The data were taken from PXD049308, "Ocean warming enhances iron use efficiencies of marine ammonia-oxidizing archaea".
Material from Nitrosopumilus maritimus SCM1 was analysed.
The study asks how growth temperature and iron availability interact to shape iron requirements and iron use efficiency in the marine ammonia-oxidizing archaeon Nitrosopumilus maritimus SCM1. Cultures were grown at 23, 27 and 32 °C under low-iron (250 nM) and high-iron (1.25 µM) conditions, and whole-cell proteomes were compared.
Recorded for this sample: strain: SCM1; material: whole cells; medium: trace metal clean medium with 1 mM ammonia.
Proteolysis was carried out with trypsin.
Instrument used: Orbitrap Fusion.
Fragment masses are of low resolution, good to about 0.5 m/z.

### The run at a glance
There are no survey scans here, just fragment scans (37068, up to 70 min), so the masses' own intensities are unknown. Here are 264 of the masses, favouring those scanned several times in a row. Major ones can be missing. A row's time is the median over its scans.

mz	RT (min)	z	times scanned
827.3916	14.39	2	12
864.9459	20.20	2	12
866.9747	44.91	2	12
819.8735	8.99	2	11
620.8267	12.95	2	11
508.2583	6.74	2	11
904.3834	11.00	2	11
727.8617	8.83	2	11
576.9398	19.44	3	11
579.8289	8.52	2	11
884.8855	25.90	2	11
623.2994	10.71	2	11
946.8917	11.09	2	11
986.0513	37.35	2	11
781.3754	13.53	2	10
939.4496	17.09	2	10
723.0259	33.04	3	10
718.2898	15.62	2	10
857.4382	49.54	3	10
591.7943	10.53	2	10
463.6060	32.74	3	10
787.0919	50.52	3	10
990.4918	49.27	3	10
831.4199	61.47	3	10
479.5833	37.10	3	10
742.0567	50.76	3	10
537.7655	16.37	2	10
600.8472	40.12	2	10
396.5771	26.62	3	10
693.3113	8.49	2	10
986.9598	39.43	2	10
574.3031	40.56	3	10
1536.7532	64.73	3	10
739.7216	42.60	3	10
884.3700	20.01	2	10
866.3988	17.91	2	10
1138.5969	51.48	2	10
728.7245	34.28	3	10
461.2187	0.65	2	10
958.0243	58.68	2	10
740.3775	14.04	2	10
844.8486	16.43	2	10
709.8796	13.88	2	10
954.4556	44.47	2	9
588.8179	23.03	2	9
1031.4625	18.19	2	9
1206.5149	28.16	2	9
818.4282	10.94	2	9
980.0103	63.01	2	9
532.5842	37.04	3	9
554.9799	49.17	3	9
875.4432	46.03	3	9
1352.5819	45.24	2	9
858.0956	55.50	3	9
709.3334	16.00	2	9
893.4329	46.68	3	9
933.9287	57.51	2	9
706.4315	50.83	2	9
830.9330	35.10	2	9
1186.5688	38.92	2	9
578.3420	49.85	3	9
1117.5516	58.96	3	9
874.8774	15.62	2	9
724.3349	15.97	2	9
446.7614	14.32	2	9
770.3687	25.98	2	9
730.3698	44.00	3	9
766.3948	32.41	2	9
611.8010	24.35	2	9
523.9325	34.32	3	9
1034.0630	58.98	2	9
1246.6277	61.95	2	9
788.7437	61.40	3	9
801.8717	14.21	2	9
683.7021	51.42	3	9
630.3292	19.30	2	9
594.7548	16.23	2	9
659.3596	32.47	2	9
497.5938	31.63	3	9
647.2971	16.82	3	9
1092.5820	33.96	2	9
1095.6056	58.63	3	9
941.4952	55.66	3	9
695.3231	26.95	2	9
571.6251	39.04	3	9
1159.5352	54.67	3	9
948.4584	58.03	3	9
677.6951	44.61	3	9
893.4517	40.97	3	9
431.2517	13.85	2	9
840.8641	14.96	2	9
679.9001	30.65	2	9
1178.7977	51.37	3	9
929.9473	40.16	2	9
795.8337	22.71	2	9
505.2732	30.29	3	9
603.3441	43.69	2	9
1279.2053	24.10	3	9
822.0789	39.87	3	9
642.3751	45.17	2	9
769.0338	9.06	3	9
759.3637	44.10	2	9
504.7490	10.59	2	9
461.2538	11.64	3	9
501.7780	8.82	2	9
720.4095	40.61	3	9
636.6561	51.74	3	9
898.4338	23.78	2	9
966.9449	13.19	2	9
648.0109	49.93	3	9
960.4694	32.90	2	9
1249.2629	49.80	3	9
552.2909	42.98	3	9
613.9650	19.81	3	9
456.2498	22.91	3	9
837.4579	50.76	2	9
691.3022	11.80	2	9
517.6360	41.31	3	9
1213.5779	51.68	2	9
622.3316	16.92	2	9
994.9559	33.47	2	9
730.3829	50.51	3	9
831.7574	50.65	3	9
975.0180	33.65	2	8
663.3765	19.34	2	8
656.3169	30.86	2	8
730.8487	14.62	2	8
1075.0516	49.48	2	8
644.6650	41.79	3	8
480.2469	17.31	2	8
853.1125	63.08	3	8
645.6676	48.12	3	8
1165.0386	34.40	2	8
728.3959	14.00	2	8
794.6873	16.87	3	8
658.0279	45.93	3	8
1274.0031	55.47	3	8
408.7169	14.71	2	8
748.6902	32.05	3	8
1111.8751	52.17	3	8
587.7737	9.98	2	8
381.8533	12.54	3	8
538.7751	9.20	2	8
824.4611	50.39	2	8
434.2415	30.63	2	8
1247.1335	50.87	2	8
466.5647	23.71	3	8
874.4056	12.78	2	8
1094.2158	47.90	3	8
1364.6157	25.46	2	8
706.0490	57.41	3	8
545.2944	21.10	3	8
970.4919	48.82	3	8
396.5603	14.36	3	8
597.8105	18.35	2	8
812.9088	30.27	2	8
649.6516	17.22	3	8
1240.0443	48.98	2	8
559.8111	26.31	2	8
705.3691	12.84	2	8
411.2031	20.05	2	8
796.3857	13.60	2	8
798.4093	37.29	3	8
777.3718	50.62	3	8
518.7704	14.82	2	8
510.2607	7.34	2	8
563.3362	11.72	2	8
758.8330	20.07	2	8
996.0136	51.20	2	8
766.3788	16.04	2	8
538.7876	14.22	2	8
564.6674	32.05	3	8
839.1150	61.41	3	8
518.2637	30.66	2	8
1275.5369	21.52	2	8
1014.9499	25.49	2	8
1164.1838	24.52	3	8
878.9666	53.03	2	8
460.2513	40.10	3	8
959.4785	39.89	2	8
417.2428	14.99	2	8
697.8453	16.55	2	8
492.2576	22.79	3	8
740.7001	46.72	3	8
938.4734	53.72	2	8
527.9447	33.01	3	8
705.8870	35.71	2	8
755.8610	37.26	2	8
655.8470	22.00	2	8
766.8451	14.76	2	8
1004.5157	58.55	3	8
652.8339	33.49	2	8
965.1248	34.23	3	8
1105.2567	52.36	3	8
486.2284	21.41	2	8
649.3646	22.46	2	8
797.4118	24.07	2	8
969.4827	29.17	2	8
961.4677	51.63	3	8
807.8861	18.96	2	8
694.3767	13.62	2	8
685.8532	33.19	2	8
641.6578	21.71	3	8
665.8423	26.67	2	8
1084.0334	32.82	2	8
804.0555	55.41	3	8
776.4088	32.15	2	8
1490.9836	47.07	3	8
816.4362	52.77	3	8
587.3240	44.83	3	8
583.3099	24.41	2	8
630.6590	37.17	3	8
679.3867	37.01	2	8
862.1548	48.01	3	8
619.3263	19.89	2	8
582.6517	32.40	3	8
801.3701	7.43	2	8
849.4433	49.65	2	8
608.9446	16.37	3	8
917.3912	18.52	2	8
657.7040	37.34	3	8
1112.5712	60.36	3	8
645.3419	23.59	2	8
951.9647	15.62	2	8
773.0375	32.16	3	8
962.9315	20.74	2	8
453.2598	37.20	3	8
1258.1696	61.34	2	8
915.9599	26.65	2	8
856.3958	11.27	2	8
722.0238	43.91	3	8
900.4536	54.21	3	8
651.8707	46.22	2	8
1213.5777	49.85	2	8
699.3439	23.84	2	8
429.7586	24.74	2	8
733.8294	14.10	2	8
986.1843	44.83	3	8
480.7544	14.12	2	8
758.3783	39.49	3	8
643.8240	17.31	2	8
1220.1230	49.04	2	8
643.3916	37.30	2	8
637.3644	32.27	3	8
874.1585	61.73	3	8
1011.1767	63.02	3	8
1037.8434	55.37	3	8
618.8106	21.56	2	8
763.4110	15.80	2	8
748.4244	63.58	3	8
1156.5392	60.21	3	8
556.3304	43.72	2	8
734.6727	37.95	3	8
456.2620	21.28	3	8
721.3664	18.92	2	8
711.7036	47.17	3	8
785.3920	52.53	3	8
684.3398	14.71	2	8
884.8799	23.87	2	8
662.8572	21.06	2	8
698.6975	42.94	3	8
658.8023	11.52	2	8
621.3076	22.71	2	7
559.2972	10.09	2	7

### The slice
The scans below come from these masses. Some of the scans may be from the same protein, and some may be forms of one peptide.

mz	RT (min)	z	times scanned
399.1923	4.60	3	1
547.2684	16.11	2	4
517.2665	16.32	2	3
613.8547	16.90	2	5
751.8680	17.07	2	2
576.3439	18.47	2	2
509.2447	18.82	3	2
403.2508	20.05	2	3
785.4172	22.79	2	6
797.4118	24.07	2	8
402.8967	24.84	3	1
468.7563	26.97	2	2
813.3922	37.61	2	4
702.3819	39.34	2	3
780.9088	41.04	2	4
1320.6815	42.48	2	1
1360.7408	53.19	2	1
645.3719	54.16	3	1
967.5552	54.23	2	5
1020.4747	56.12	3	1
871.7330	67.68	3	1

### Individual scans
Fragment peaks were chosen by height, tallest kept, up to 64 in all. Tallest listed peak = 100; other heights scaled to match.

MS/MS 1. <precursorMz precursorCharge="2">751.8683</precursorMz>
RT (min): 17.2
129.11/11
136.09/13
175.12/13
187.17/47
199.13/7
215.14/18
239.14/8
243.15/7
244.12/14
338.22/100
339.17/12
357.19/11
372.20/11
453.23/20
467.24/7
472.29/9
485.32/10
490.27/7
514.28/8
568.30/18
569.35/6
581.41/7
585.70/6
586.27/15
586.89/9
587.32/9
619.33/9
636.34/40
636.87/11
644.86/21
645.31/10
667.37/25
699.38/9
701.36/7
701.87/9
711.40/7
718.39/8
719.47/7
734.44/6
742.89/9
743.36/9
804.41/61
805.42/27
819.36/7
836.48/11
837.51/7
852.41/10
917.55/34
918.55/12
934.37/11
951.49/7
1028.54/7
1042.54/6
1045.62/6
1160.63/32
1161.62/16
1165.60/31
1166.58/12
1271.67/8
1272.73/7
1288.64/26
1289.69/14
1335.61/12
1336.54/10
Identified fragments:
m/z 175.12: y1
m/z 338.22: y2
m/z 453.23: y3
m/z 667.37: y5
m/z 804.41: y6
m/z 917.55: y7
m/z 1045.62: y8
m/z 1160.63: y9
m/z 1288.64: y10
m/z 644.86: y10(2+)
m/z 701.36: y11(2+)
m/z 215.14: b2
m/z 586.27: b5
m/z 699.38: b6
m/z 836.48: b7
m/z 1165.60: b10
m/z 1028.54: y8-NH3
m/z 514.28: y8-H2O(2+)
m/z 1271.67: y10-NH3
m/z 819.36: b7-NH3
m/z 187.17: a2
m/z 568.30: y4 or b5-H2O
m/z 742.89: prec-H2O(2+)
m/z 136.09: immonium Y
m/z 805.42: y6 13C
m/z 837.51: b7 13C
m/z 1161.62: y9 13C
m/z 1166.58: b10 13C
m/z 1272.73: y10-NH3 13C
m/z 1289.69: y10 13C
Match: TIQDQIHVDDYR (99%)

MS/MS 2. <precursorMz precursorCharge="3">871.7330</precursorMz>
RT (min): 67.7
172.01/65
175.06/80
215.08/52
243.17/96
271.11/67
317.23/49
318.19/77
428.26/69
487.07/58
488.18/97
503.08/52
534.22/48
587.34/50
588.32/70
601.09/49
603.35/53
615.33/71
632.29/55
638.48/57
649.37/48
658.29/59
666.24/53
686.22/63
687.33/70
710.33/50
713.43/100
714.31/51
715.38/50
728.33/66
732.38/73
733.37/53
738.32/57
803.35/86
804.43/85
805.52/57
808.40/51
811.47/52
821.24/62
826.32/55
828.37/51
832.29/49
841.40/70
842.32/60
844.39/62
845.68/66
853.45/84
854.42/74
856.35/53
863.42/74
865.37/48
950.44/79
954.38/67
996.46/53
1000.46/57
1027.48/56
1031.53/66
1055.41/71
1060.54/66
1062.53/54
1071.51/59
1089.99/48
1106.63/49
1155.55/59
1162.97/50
Identified fragments:
m/z 175.06: y1
m/z 615.33: y5
m/z 728.33: y6
m/z 841.40: y7
m/z 1071.51: y9
m/z 828.37: y16(2+)
m/z 658.29: b13(2+)
m/z 821.24: b17(2+)
Match: YDMGSSGEMTQGAGAVVMLLNDNPR (90%)

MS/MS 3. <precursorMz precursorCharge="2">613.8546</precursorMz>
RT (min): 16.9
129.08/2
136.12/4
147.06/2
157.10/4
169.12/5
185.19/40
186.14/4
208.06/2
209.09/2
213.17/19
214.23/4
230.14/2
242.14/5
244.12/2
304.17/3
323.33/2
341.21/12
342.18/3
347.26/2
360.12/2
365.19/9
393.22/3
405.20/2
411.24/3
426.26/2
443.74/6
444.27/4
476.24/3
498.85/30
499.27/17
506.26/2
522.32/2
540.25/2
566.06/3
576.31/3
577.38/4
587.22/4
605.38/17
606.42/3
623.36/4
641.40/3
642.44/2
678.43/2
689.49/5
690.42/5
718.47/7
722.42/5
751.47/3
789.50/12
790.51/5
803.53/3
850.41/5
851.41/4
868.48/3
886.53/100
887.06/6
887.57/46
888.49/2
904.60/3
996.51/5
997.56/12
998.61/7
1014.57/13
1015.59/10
Identified fragments:
m/z 147.06: y1
m/z 347.26: y3
m/z 476.24: y4
m/z 718.47: y6
m/z 789.50: y7
m/z 886.53: y8
m/z 443.74: y8(2+)
m/z 1014.57: y9
m/z 213.17: b2
m/z 341.21: b3
m/z 751.47: b7
m/z 868.48: y8-H2O
m/z 996.51: y9-H2O
m/z 997.56: y9-NH3
m/z 498.85: y9-H2O(2+)
m/z 323.33: b3-H2O
m/z 185.19: a2
m/z 790.51: y7 13C
m/z 998.61: y9-NH3 13C
m/z 1015.59: y9 13C
Match: VIQPAIEETVK (99%)

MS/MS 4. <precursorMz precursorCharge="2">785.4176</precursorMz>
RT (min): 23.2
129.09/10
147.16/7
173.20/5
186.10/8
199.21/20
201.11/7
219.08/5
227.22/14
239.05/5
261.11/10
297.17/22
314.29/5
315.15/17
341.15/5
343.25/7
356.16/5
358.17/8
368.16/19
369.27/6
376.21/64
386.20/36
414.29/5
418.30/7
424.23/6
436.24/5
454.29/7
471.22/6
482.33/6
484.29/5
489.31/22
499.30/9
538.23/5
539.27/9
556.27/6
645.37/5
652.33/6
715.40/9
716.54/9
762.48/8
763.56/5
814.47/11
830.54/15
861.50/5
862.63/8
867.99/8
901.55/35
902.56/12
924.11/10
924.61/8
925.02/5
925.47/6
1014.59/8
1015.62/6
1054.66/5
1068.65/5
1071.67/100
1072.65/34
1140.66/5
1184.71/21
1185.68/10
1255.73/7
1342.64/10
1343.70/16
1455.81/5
Identified fragments:
m/z 147.16: y1
m/z 418.30: y4
m/z 645.37: y6
m/z 716.54: y7
m/z 830.54: y8
m/z 901.55: y9
m/z 1014.59: y10
m/z 1071.67: y11
m/z 1184.71: y12
m/z 1255.73: y13
m/z 201.11: b2
m/z 315.15: b3
m/z 386.20: b4
m/z 499.30: b5
m/z 556.27: b6
m/z 129.09: y1-H2O
m/z 1054.66: y11-NH3
m/z 297.17: b3-H2O
m/z 368.16: b4-H2O
m/z 482.33: b5-NH3
m/z 538.23: b6-H2O
m/z 539.27: b6-NH3
m/z 652.33: b7-NH3
m/z 173.20: a2
m/z 358.17: a4
m/z 471.22: a5
m/z 902.56: y9 13C
m/z 1015.62: y10 13C
m/z 1072.65: y11 13C
m/z 1185.68: y12 13C
Match: EANAIGIANANIAEAK (99%)

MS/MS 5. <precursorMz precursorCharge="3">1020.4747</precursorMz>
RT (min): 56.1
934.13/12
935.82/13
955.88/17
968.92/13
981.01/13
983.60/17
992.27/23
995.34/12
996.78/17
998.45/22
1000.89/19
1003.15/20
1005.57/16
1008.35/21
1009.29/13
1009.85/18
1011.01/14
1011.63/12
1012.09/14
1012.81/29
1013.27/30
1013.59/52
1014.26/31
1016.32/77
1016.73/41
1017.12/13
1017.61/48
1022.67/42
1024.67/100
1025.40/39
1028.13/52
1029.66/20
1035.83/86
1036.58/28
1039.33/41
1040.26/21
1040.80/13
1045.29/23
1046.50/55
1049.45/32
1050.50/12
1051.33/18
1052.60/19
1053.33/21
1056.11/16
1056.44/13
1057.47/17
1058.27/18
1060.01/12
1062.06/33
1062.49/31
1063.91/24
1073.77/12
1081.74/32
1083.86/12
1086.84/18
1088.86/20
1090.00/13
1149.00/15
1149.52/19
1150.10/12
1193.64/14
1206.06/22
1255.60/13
Identified fragments:
m/z 1016.32: y9
m/z 934.13: y17(2+)
m/z 1149.00: y21(2+)
m/z 1193.64: b11
m/z 1022.67: b19(2+)
m/z 998.45: y18(2+) or y9-H2O
Match: AMNSFVIGMLEQVYGQGAFEHC(cam)GGVETK (60%)

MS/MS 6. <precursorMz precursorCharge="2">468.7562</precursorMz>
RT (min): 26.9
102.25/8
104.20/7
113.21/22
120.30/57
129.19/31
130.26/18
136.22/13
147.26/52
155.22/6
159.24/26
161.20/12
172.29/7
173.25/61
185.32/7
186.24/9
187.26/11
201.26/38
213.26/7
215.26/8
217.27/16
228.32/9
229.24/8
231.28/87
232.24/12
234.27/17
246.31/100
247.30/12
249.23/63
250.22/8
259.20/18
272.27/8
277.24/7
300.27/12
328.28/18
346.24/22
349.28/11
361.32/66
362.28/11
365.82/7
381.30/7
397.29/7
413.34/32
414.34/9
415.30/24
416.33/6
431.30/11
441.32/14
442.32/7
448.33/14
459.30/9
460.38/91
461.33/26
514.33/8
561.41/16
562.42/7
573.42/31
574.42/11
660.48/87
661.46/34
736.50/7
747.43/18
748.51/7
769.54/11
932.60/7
Identified fragments:
m/z 147.26: y1
m/z 246.31: y2
m/z 361.32: y3
m/z 460.38: y4
m/z 573.42: y5
m/z 660.48: y6
m/z 277.24: b2
m/z 129.19: y1-H2O
m/z 228.32: y2-H2O
m/z 259.20: b2-H2O
m/z 346.24: b3-H2O
m/z 459.30: b4-H2O
m/z 102.25: a1
m/z 249.23: a2
m/z 120.30: immonium F
m/z 362.28: y3 13C
m/z 461.33: y4 13C
m/z 574.42: y5 13C
m/z 661.46: y6 13C
Match: EFSLVDVK (99%)

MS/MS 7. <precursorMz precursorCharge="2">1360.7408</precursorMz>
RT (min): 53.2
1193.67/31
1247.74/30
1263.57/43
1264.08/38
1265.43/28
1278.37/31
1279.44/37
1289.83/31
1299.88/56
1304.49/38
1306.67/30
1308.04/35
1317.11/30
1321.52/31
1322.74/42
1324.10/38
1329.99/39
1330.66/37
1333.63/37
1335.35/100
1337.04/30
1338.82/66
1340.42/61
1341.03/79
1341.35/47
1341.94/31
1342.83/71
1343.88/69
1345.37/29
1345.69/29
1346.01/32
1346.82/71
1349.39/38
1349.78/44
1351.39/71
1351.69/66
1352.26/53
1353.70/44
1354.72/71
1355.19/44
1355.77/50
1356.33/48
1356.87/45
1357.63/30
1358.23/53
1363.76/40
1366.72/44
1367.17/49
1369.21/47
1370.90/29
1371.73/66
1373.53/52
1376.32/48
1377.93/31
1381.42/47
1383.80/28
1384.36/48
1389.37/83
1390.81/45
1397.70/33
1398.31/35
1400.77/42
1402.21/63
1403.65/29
Identified fragments:
m/z 1351.69: prec-H2O(2+)
Match: TQAWDGKLPLVVGEGGTPFIQIPVTP (60%)

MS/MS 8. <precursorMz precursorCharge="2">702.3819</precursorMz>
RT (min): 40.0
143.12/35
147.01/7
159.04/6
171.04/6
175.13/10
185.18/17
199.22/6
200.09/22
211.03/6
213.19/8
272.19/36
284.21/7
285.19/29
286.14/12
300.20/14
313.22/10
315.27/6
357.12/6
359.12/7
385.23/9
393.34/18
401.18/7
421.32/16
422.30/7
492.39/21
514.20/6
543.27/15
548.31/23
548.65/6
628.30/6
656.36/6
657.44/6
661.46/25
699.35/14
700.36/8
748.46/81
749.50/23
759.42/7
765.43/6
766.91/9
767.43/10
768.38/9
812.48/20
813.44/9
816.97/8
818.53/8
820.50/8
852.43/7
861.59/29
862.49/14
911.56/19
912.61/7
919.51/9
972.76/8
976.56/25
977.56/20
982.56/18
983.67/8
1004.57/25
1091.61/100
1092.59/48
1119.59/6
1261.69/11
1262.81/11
Identified fragments:
m/z 175.13: y1
m/z 272.19: y2
m/z 385.23: y3
m/z 548.31: y4
m/z 661.46: y5
m/z 748.46: y6
m/z 861.59: y7
m/z 976.56: y8
m/z 1091.61: y9
m/z 1261.69: y11
m/z 143.12: b2
m/z 200.09: b3
m/z 313.22: b4
m/z 543.27: b6
m/z 656.36: b7
m/z 285.19: a4
m/z 628.30: a7
m/z 749.50: y6 13C
m/z 862.49: y7 13C
m/z 977.56: y8 13C
m/z 1092.59: y9 13C
m/z 1262.81: y11 13C
Match: AAGIDDISIYIPR (99%)

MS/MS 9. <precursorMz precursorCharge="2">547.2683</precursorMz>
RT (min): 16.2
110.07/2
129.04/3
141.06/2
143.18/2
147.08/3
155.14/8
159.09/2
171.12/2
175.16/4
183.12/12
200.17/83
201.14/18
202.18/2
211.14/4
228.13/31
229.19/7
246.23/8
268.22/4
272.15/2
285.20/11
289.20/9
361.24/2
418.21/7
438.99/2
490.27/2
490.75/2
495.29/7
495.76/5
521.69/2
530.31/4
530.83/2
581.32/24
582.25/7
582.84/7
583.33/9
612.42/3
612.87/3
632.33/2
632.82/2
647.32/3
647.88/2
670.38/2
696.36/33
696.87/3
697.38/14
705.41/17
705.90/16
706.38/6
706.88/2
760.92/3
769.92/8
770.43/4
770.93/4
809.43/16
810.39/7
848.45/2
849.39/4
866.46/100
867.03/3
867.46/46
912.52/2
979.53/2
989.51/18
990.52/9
Identified fragments:
m/z 175.16: y1
m/z 289.20: y2
m/z 418.21: y3
m/z 581.32: y4
m/z 696.36: y5
m/z 809.43: y6
m/z 866.46: y7
m/z 228.13: b2
m/z 285.20: b3
m/z 272.15: y2-NH3
m/z 848.45: y7-H2O
m/z 849.39: y7-NH3
m/z 211.14: b2-NH3
m/z 268.22: b3-NH3
m/z 495.29: b5-H2O
m/z 200.17: a2
m/z 582.25: y4 13C
m/z 810.39: y6 13C
Match: NLGLDYENR (99%)

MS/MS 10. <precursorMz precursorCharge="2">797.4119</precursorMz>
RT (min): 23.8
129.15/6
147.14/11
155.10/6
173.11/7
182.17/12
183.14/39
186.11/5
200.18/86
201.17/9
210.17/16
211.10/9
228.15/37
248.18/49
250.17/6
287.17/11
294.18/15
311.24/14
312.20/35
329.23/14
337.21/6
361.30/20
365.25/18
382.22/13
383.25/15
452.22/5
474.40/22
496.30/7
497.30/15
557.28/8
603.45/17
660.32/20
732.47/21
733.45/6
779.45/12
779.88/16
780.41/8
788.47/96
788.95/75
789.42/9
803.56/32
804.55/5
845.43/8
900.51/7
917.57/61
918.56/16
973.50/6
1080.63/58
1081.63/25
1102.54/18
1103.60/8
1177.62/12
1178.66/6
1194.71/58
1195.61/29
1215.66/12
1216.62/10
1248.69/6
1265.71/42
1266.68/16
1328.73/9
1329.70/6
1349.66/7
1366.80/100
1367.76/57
Identified fragments:
m/z 147.14: y1
m/z 248.18: y2
m/z 361.30: y3
m/z 474.40: y4
m/z 603.45: y5
m/z 732.47: y6
m/z 803.56: y7
m/z 917.57: y8
m/z 1080.63: y9
m/z 1194.71: y10
m/z 1265.71: y11
m/z 1366.80: y12
m/z 228.15: b2
m/z 329.23: b3
m/z 129.15: y1-H2O
m/z 900.51: y8-NH3
m/z 1177.62: y10-NH3
m/z 1248.69: y11-NH3
m/z 1349.66: y12-NH3
m/z 210.17: b2-H2O
m/z 311.24: b3-H2O
m/z 312.20: b3-NH3
m/z 382.22: b4-H2O
m/z 383.25: b4-NH3
m/z 496.30: b5-H2O
m/z 497.30: b5-NH3
m/z 660.32: b6-NH3
m/z 845.43: b8-NH3
m/z 973.50: b9-H2O
m/z 1102.54: b10-H2O
m/z 1215.66: b11-H2O
m/z 1328.73: b12-H2O
m/z 200.18: a2
m/z 788.47: prec-H2O(2+)
m/z 804.55: y7 13C
m/z 918.56: y8 13C
m/z 1081.63: y9 13C
m/z 1103.60: b10-H2O 13C
m/z 1178.66: y10-NH3 13C
m/z 1195.61: y10 13C
m/z 1266.68: y11 13C
m/z 1367.76: y12 13C
Match: QVTANYNAEELITK (99%)

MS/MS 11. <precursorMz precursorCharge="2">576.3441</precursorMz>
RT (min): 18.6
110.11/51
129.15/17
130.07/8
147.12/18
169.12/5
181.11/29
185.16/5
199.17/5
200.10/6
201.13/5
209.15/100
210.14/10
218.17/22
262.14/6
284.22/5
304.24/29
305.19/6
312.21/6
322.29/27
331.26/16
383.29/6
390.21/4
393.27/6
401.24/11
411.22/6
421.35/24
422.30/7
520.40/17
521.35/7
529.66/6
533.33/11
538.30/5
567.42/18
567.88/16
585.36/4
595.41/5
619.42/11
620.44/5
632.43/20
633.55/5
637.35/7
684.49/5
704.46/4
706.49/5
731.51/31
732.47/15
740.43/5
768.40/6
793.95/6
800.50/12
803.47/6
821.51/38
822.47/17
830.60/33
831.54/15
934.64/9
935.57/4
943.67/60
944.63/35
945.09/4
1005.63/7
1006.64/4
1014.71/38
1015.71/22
Identified fragments:
m/z 147.12: y1
m/z 218.17: y2
m/z 331.26: y3
m/z 533.33: y5
m/z 632.43: y6
m/z 731.51: y7
m/z 830.60: y8
m/z 943.67: y9
m/z 1014.71: y10
m/z 209.15: b2
m/z 322.29: b3
m/z 421.35: b4
m/z 520.40: b5
m/z 619.42: b6
m/z 706.49: b7
m/z 821.51: b8
m/z 934.64: b9
m/z 1005.63: b10
m/z 129.15: y1-H2O
m/z 304.24: b3-H2O
m/z 803.47: b8-H2O
m/z 181.11: a2
m/z 393.27: a4
m/z 567.42: prec-H2O(2+)
m/z 422.30: b4 13C
m/z 521.35: b5 13C
m/z 620.44: b6 13C
m/z 633.55: y6 13C
m/z 732.47: y7 13C
m/z 822.47: b8 13C
m/z 831.54: y8 13C
m/z 935.57: b9 13C
m/z 944.63: y9 13C
m/z 1006.64: b10 13C
m/z 1015.71: y10 13C
Match: HALVVVSDIAK (99%)

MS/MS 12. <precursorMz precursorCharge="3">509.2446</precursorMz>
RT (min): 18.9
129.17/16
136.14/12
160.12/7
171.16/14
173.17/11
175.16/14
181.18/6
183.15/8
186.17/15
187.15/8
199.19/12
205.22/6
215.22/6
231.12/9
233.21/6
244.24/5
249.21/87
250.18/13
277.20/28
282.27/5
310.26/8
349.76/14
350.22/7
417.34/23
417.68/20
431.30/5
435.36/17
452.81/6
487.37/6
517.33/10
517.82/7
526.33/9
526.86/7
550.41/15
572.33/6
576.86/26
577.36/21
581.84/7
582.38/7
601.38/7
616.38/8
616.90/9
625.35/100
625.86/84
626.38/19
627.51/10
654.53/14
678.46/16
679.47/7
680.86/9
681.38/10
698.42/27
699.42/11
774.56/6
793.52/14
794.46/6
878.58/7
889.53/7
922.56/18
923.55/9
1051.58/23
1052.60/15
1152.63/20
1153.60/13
Identified fragments:
m/z 175.16: y1
m/z 435.36: y3
m/z 550.41: y4
m/z 678.46: y5
m/z 793.52: y6
m/z 922.56: y7
m/z 1051.58: y8
m/z 526.33: y8(2+)
m/z 1152.63: y9
m/z 576.86: y9(2+)
m/z 625.35: y10(2+)
m/z 277.20: b2
m/z 452.81: y7-H2O(2+)
m/z 517.33: y8-H2O(2+)
m/z 616.38: y10-H2O(2+)
m/z 680.86: y11-H2O(2+)
m/z 249.21: a2
m/z 417.34: y3-H2O or y10(3+)
m/z 679.47: y5 13C
m/z 794.46: y6 13C
m/z 923.55: y7 13C
m/z 1052.60: y8 13C
m/z 1153.60: y9 13C
Match: FEPTEEDKDFIR (99%)

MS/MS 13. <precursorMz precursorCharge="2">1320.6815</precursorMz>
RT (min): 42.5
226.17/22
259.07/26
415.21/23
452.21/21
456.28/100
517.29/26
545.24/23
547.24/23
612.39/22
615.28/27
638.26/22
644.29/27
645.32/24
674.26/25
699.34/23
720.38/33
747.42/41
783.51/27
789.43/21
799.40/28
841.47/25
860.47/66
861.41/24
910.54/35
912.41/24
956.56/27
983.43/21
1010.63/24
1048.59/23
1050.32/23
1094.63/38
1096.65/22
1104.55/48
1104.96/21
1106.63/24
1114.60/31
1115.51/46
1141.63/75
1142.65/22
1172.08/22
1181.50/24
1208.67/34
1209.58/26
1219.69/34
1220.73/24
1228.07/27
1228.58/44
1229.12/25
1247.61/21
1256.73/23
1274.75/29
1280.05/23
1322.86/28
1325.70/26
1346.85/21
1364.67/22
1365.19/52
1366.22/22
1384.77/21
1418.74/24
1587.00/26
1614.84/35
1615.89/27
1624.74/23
Identified fragments:
m/z 747.42: y7
m/z 860.47: y8
m/z 1141.63: y11
m/z 1050.32: y20(2+)
m/z 956.56: b10
m/z 1256.73: y12 or b13
m/z 1384.77: y13 or b14
m/z 861.41: y8 13C
Match: GLGVSQMAIVDANQDPAILAANAC(cam)LK (90%)

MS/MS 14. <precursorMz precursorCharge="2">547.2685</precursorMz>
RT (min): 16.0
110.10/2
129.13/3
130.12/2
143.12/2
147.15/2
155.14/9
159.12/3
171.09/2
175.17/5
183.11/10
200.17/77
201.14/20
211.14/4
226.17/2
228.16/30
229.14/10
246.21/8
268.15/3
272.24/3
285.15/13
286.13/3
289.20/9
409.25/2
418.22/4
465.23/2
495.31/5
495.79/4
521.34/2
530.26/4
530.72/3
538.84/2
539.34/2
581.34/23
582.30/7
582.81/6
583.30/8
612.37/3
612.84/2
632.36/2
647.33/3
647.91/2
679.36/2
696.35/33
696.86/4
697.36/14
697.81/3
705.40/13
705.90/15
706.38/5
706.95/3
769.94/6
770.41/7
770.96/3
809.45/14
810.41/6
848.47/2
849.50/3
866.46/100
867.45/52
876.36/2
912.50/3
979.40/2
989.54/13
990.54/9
Same precursor as scan 9 and at about the same time. The peaks in common include scan 9's b3, y1, y2, y3, y4, y5, y6 and y7.
Identified fragments:
m/z 175.17: y1
m/z 289.20: y2
m/z 418.22: y3
m/z 581.34: y4
m/z 696.35: y5
m/z 809.45: y6
m/z 866.46: y7
m/z 228.16: b2
m/z 285.15: b3
m/z 272.24: y2-NH3
m/z 848.47: y7-H2O
m/z 849.50: y7-NH3
m/z 211.14: b2-NH3
m/z 268.15: b3-NH3
m/z 495.31: b5-H2O
m/z 200.17: a2
m/z 582.30: y4 13C
m/z 810.41: y6 13C
m/z 867.45: y7 13C
Match: NLGLDYENR (99%)

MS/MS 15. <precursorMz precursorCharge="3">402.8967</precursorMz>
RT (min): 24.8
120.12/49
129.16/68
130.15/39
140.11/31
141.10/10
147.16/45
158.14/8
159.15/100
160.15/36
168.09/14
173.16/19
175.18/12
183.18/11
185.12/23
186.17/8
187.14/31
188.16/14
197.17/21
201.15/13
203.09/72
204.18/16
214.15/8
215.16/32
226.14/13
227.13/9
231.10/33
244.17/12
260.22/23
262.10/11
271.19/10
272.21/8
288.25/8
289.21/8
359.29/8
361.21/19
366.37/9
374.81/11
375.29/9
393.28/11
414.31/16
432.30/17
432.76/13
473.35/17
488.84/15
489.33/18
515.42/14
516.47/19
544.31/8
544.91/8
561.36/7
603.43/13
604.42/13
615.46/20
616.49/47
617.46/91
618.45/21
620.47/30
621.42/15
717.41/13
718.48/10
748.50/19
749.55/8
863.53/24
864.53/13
Identified fragments:
m/z 147.16: y1
m/z 260.22: y2
m/z 359.29: y3
m/z 473.35: y4
m/z 620.47: y5
m/z 748.50: y6
m/z 374.81: y6(2+)
m/z 863.53: y7
m/z 432.30: y7(2+)
m/z 488.84: y8(2+)
m/z 231.10: b2
m/z 129.16: y1-H2O
m/z 544.31: y9-H2O(2+)
m/z 203.09: a2
m/z 120.12: immonium F
m/z 621.42: y5 13C
m/z 749.55: y6 13C
m/z 864.53: y7 13C
Match: TELDKFNVLK (99%)

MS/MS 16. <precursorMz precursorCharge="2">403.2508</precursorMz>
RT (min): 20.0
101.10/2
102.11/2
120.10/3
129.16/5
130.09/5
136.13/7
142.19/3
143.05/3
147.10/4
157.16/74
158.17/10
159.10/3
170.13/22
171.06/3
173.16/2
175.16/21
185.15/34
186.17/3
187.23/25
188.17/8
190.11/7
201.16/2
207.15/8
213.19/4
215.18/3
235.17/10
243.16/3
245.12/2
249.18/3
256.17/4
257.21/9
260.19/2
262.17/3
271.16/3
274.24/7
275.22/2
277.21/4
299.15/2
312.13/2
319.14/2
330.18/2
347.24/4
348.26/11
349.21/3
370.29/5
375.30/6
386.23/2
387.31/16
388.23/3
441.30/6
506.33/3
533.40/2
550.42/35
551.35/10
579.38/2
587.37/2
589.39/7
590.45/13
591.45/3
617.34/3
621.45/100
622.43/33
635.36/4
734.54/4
Identified fragments:
m/z 175.16: y1
m/z 274.24: y2
m/z 387.31: y3
m/z 550.42: y4
m/z 621.45: y5
m/z 734.54: y6
m/z 185.15: b2
m/z 257.21: y2-NH3
m/z 370.29: y3-NH3
m/z 533.40: y4-NH3
m/z 157.16: a2 or y1-H2O
m/z 136.13: immonium Y
m/z 388.23: y3 13C
m/z 551.35: y4 13C
m/z 622.43: y5 13C
Match: ALAYLVR (99%)

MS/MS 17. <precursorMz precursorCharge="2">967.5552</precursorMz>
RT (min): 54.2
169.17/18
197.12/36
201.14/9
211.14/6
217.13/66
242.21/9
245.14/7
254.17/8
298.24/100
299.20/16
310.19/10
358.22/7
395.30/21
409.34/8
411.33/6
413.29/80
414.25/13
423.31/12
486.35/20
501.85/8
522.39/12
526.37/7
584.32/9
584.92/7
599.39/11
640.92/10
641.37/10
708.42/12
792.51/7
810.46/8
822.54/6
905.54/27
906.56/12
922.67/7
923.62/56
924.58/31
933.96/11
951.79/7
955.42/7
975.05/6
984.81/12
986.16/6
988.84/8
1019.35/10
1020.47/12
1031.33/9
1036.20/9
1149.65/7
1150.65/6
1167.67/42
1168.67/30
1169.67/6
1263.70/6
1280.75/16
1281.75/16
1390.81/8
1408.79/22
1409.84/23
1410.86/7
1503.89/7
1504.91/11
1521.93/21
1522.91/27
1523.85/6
Identified fragments:
m/z 217.13: y2
m/z 413.29: y4
m/z 526.37: y5
m/z 211.14: b2
m/z 423.31: b4
m/z 522.39: b5
m/z 708.42: b7
m/z 822.54: b9
m/z 923.62: b10
m/z 1020.47: b11
m/z 1167.67: b12
m/z 1280.75: b13
m/z 1408.79: b14
m/z 1521.93: b15
m/z 298.24: y3-H2O
m/z 905.54: b10-H2O
m/z 1149.65: b12-H2O
m/z 1263.70: b13-NH3
m/z 1390.81: b14-H2O
m/z 1503.89: b15-H2O
m/z 1504.91: b15-NH3
m/z 395.30: a4 or y4-H2O
m/z 414.25: y4 13C
m/z 906.56: b10-H2O 13C
m/z 924.58: b10 13C
m/z 1168.67: b12 13C
m/z 1281.75: b13 13C
m/z 1409.84: b14 13C
Match: LPLVVGEGGTPFIQIPVTP (99%)

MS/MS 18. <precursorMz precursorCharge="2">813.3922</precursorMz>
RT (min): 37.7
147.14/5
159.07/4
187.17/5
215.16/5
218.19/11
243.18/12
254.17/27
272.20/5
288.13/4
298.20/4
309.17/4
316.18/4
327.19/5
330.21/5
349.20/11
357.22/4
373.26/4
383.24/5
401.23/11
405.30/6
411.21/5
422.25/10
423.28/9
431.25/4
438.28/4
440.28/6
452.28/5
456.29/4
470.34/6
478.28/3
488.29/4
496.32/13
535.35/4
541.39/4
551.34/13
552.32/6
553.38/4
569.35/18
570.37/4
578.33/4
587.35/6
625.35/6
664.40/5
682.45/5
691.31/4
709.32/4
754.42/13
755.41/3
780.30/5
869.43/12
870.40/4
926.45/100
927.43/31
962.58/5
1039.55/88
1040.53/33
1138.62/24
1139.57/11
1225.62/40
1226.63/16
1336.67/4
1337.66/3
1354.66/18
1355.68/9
Identified fragments:
m/z 147.14: y1
m/z 218.19: y2
m/z 349.20: y3
m/z 496.32: y4
m/z 625.35: y5
m/z 754.42: y6
m/z 869.43: y7
m/z 926.45: y8
m/z 1039.55: y9
m/z 1138.62: y10
m/z 1225.62: y11
m/z 1354.66: y12
m/z 159.07: b2
m/z 272.20: b3
m/z 401.23: b4
m/z 488.29: b5
m/z 587.35: b6
m/z 478.28: y4-H2O
m/z 1336.67: y12-H2O
m/z 254.17: b3-H2O
m/z 383.24: b4-H2O
m/z 470.34: b5-H2O
m/z 569.35: b6-H2O
m/z 682.45: b7-H2O
m/z 373.26: a4
m/z 570.37: b6-H2O 13C
m/z 755.41: y6 13C
m/z 870.40: y7 13C
m/z 927.43: y8 13C
m/z 1040.53: y9 13C
m/z 1139.57: y10 13C
m/z 1226.63: y11 13C
m/z 1355.68: y12 13C
Match: GTIESVLGDEEFMAK (99%)

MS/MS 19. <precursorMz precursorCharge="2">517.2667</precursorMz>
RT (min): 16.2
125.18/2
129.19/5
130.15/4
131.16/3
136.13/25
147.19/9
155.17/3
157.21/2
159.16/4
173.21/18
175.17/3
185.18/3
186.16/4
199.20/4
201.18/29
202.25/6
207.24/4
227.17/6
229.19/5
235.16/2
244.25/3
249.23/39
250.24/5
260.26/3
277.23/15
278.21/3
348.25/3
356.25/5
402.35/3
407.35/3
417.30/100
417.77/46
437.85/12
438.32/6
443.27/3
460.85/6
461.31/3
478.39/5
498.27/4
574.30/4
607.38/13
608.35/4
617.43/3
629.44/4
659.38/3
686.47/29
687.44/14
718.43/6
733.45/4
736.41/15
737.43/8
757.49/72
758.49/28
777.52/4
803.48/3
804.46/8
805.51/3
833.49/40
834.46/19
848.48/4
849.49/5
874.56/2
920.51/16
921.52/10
Identified fragments:
m/z 147.19: y1
m/z 260.26: y2
m/z 478.39: y4
m/z 607.38: y5
m/z 736.41: y6
m/z 833.49: y7
m/z 417.30: y7(2+)
m/z 920.51: y8
m/z 201.18: b2
m/z 129.19: y1-H2O
m/z 718.43: y6-H2O
m/z 173.21: a2
m/z 608.35: y5 13C
m/z 737.43: y6 13C
m/z 834.46: y7 13C
m/z 921.52: y8 13C
Match: LSPEESMLK (98%)

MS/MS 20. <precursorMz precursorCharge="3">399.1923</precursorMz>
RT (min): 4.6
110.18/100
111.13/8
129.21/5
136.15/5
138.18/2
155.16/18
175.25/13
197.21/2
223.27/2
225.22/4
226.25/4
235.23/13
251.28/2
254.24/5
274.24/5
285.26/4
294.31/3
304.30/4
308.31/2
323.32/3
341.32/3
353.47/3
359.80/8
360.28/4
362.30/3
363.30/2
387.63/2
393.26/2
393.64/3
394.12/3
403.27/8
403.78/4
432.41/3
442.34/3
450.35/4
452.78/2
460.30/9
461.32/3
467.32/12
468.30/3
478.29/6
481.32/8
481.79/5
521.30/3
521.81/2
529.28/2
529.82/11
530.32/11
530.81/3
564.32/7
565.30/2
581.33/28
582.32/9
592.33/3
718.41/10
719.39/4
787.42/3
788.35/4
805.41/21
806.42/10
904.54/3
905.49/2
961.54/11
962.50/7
Identified fragments:
m/z 175.25: y1
m/z 304.30: y2
m/z 467.32: y3
m/z 581.33: y4
m/z 718.41: y5
m/z 359.80: y5(2+)
m/z 805.41: y6
m/z 403.27: y6(2+)
m/z 904.54: y7
m/z 961.54: y8
m/z 481.32: y8(2+)
m/z 529.82: y9(2+)
m/z 235.23: b2
m/z 478.29: b5
m/z 308.31: b6(2+)
m/z 564.32: y4-NH3
m/z 787.42: y6-H2O
m/z 274.24: b3-H2O
m/z 460.30: b5-H2O
m/z 110.18: immonium H
m/z 136.15: immonium Y
m/z 461.32: b5-H2O 13C
m/z 468.30: y3 13C
m/z 565.30: y4-NH3 13C
m/z 582.32: y4 13C
m/z 719.39: y5 13C
m/z 806.42: y6 13C
m/z 905.49: y7 13C
m/z 962.50: y8 13C
Match: HPGVSHNYER (99%)

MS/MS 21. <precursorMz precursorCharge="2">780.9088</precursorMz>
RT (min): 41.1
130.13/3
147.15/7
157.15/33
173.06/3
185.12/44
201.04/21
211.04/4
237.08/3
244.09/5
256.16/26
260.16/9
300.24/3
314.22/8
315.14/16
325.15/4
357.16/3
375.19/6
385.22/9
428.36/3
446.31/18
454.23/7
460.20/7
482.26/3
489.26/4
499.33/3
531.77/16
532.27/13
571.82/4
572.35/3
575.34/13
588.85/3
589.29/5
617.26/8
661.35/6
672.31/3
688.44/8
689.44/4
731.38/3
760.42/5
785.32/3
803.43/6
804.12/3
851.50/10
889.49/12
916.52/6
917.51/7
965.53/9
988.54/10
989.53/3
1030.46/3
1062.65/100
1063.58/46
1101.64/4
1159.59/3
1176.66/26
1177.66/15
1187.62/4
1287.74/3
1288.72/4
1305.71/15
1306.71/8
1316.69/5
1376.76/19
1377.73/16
Identified fragments:
m/z 147.15: y1
m/z 260.16: y2
m/z 446.31: y3
m/z 575.34: y4
m/z 688.44: y5
m/z 851.50: y6
m/z 965.53: y7
m/z 1062.65: y8
m/z 531.77: y8(2+)
m/z 1176.66: y9
m/z 588.85: y9(2+)
m/z 1305.71: y10
m/z 1376.76: y11
m/z 185.12: b2
m/z 256.16: b3
m/z 385.22: b4
m/z 499.33: b5
m/z 130.13: y1-NH3
m/z 428.36: y3-H2O
m/z 1159.59: y9-NH3
m/z 1287.74: y10-H2O
m/z 1288.72: y10-NH3
m/z 482.26: b5-NH3
m/z 157.15: a2
m/z 357.16: a4
m/z 689.44: y5 13C
m/z 1063.58: y8 13C
m/z 1177.66: y9 13C
m/z 1306.71: y10 13C
m/z 1377.73: y11 13C
Match: ALAENPNYLEWLK (99%)

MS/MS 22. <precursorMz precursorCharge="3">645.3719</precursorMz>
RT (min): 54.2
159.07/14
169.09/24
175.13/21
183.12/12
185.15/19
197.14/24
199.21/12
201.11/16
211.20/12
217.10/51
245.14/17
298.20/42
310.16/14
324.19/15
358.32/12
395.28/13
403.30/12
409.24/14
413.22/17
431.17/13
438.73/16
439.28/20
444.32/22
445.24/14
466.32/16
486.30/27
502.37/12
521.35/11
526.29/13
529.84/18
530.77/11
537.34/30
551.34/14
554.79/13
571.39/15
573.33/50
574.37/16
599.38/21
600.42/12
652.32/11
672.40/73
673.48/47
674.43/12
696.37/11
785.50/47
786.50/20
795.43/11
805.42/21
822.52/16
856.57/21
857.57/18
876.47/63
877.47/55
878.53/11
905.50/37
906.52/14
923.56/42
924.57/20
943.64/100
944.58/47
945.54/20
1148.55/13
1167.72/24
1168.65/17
Same neutral mass as scan 17, in a different charge state and at about the same time. Shared peaks include scan 17's b2, b9, b10, b12, y2, y4 and y5.
Identified fragments:
m/z 217.10: y2
m/z 413.22: y4
m/z 526.29: y5
m/z 211.20: b2
m/z 324.19: b3
m/z 822.52: b9
m/z 923.56: b10
m/z 1167.72: b12
m/z 199.21: y2-H2O
m/z 298.20: y3-H2O
m/z 905.50: b10-H2O
m/z 183.12: a2
m/z 395.28: y4-H2O or a4
m/z 906.52: b10-H2O 13C
m/z 924.57: b10 13C
m/z 1168.65: b12 13C
Match: LPLVVGEGGTPFIQIPVTP (90%)

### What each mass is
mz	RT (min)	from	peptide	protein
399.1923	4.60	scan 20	HPGVSHNYER	siroheme decarboxylase (A9A1Z5)
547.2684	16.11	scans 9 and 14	NLGLDYENR	Band 7 protein (A9A5L0)
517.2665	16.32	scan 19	LSPEESMLK	Hydroxymethylglutaryl-CoA synthase (A9A5L3)
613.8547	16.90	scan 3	VIQPAIEETVK	Band 7 protein (A9A5L0)
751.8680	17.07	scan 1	TIQDQIHVDDYR	siroheme decarboxylase (A9A1Z5)
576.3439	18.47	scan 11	HALVVVSDIAK	Hydroxymethylglutaryl-CoA synthase (A9A5L3)
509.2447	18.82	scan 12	FEPTEEDKDFIR	siroheme decarboxylase (A9A1Z5)
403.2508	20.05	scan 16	ALAYLVR	Hydroxymethylglutaryl-CoA synthase (A9A5L3)
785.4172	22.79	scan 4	EANAIGIANANIAEAK	Band 7 protein (A9A5L0)
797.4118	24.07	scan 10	QVTANYNAEELITK	Band 7 protein (A9A5L0)
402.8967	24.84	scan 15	TELDKFNVLK	siroheme decarboxylase (A9A1Z5)
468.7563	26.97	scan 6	EFSLVDVK	Hydroxymethylglutaryl-CoA synthase (A9A5L3)
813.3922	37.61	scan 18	GTIESVLGDEEFMAK	Hydroxymethylglutaryl-CoA synthase (A9A5L3)
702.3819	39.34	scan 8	AAGIDDISIYIPR	Hydroxymethylglutaryl-CoA synthase (A9A5L3)
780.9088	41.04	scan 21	ALAENPNYLEWLK	Band 7 protein (A9A5L0)
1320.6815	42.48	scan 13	GLGVSQMAIVDANQDPAILAANAC(cam)LK	Hydroxymethylglutaryl-CoA synthase (A9A5L3)
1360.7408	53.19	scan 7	TQAWDGKLPLVVGEGGTPFIQIPVTP (uncertain)	Band 7 protein (A9A5L0), if the peptide is right
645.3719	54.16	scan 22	LPLVVGEGGTPFIQIPVTP	Band 7 protein (A9A5L0)
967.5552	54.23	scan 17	LPLVVGEGGTPFIQIPVTP	Band 7 protein (A9A5L0)
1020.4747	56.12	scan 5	AMNSFVIGMLEQVYGQGAFEHC(cam)GGVETK (uncertain)	Hydroxymethylglutaryl-CoA synthase (A9A5L3), if the peptide is right
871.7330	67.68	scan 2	YDMGSSGEMTQGAGAVVMLLNDNPR	Hydroxymethylglutaryl-CoA synthase (A9A5L3)

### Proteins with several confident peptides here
- Scans 1, 12, 15 and 20: 4 peptides of siroheme decarboxylase (Nmar_0512, A9A1Z5). These scans cover residues 91-100, 120-129, 173-184 and 300-311 of its 341 residues.
- Scans 2, 6, 8, 11, 13, 16, 18 and 19: 8 peptides of Hydroxymethylglutaryl-CoA synthase (Nmar_0828, A9A5L3). These scans cover residues 2-14, 36-61, 142-177, 265-271, 299-313, 430-438 and 442-449 of its 464 residues. Scan 5 may belong here too.
- Scans 3, 4, 9, 10, 14, 17, 21 and 22: 6 peptides of Band 7 protein (Nmar_0825, A9A5L0). These scans cover residues 120-153, 222-237, 249-261 and 269-287 of its 287 residues. Scan 7 may belong here too.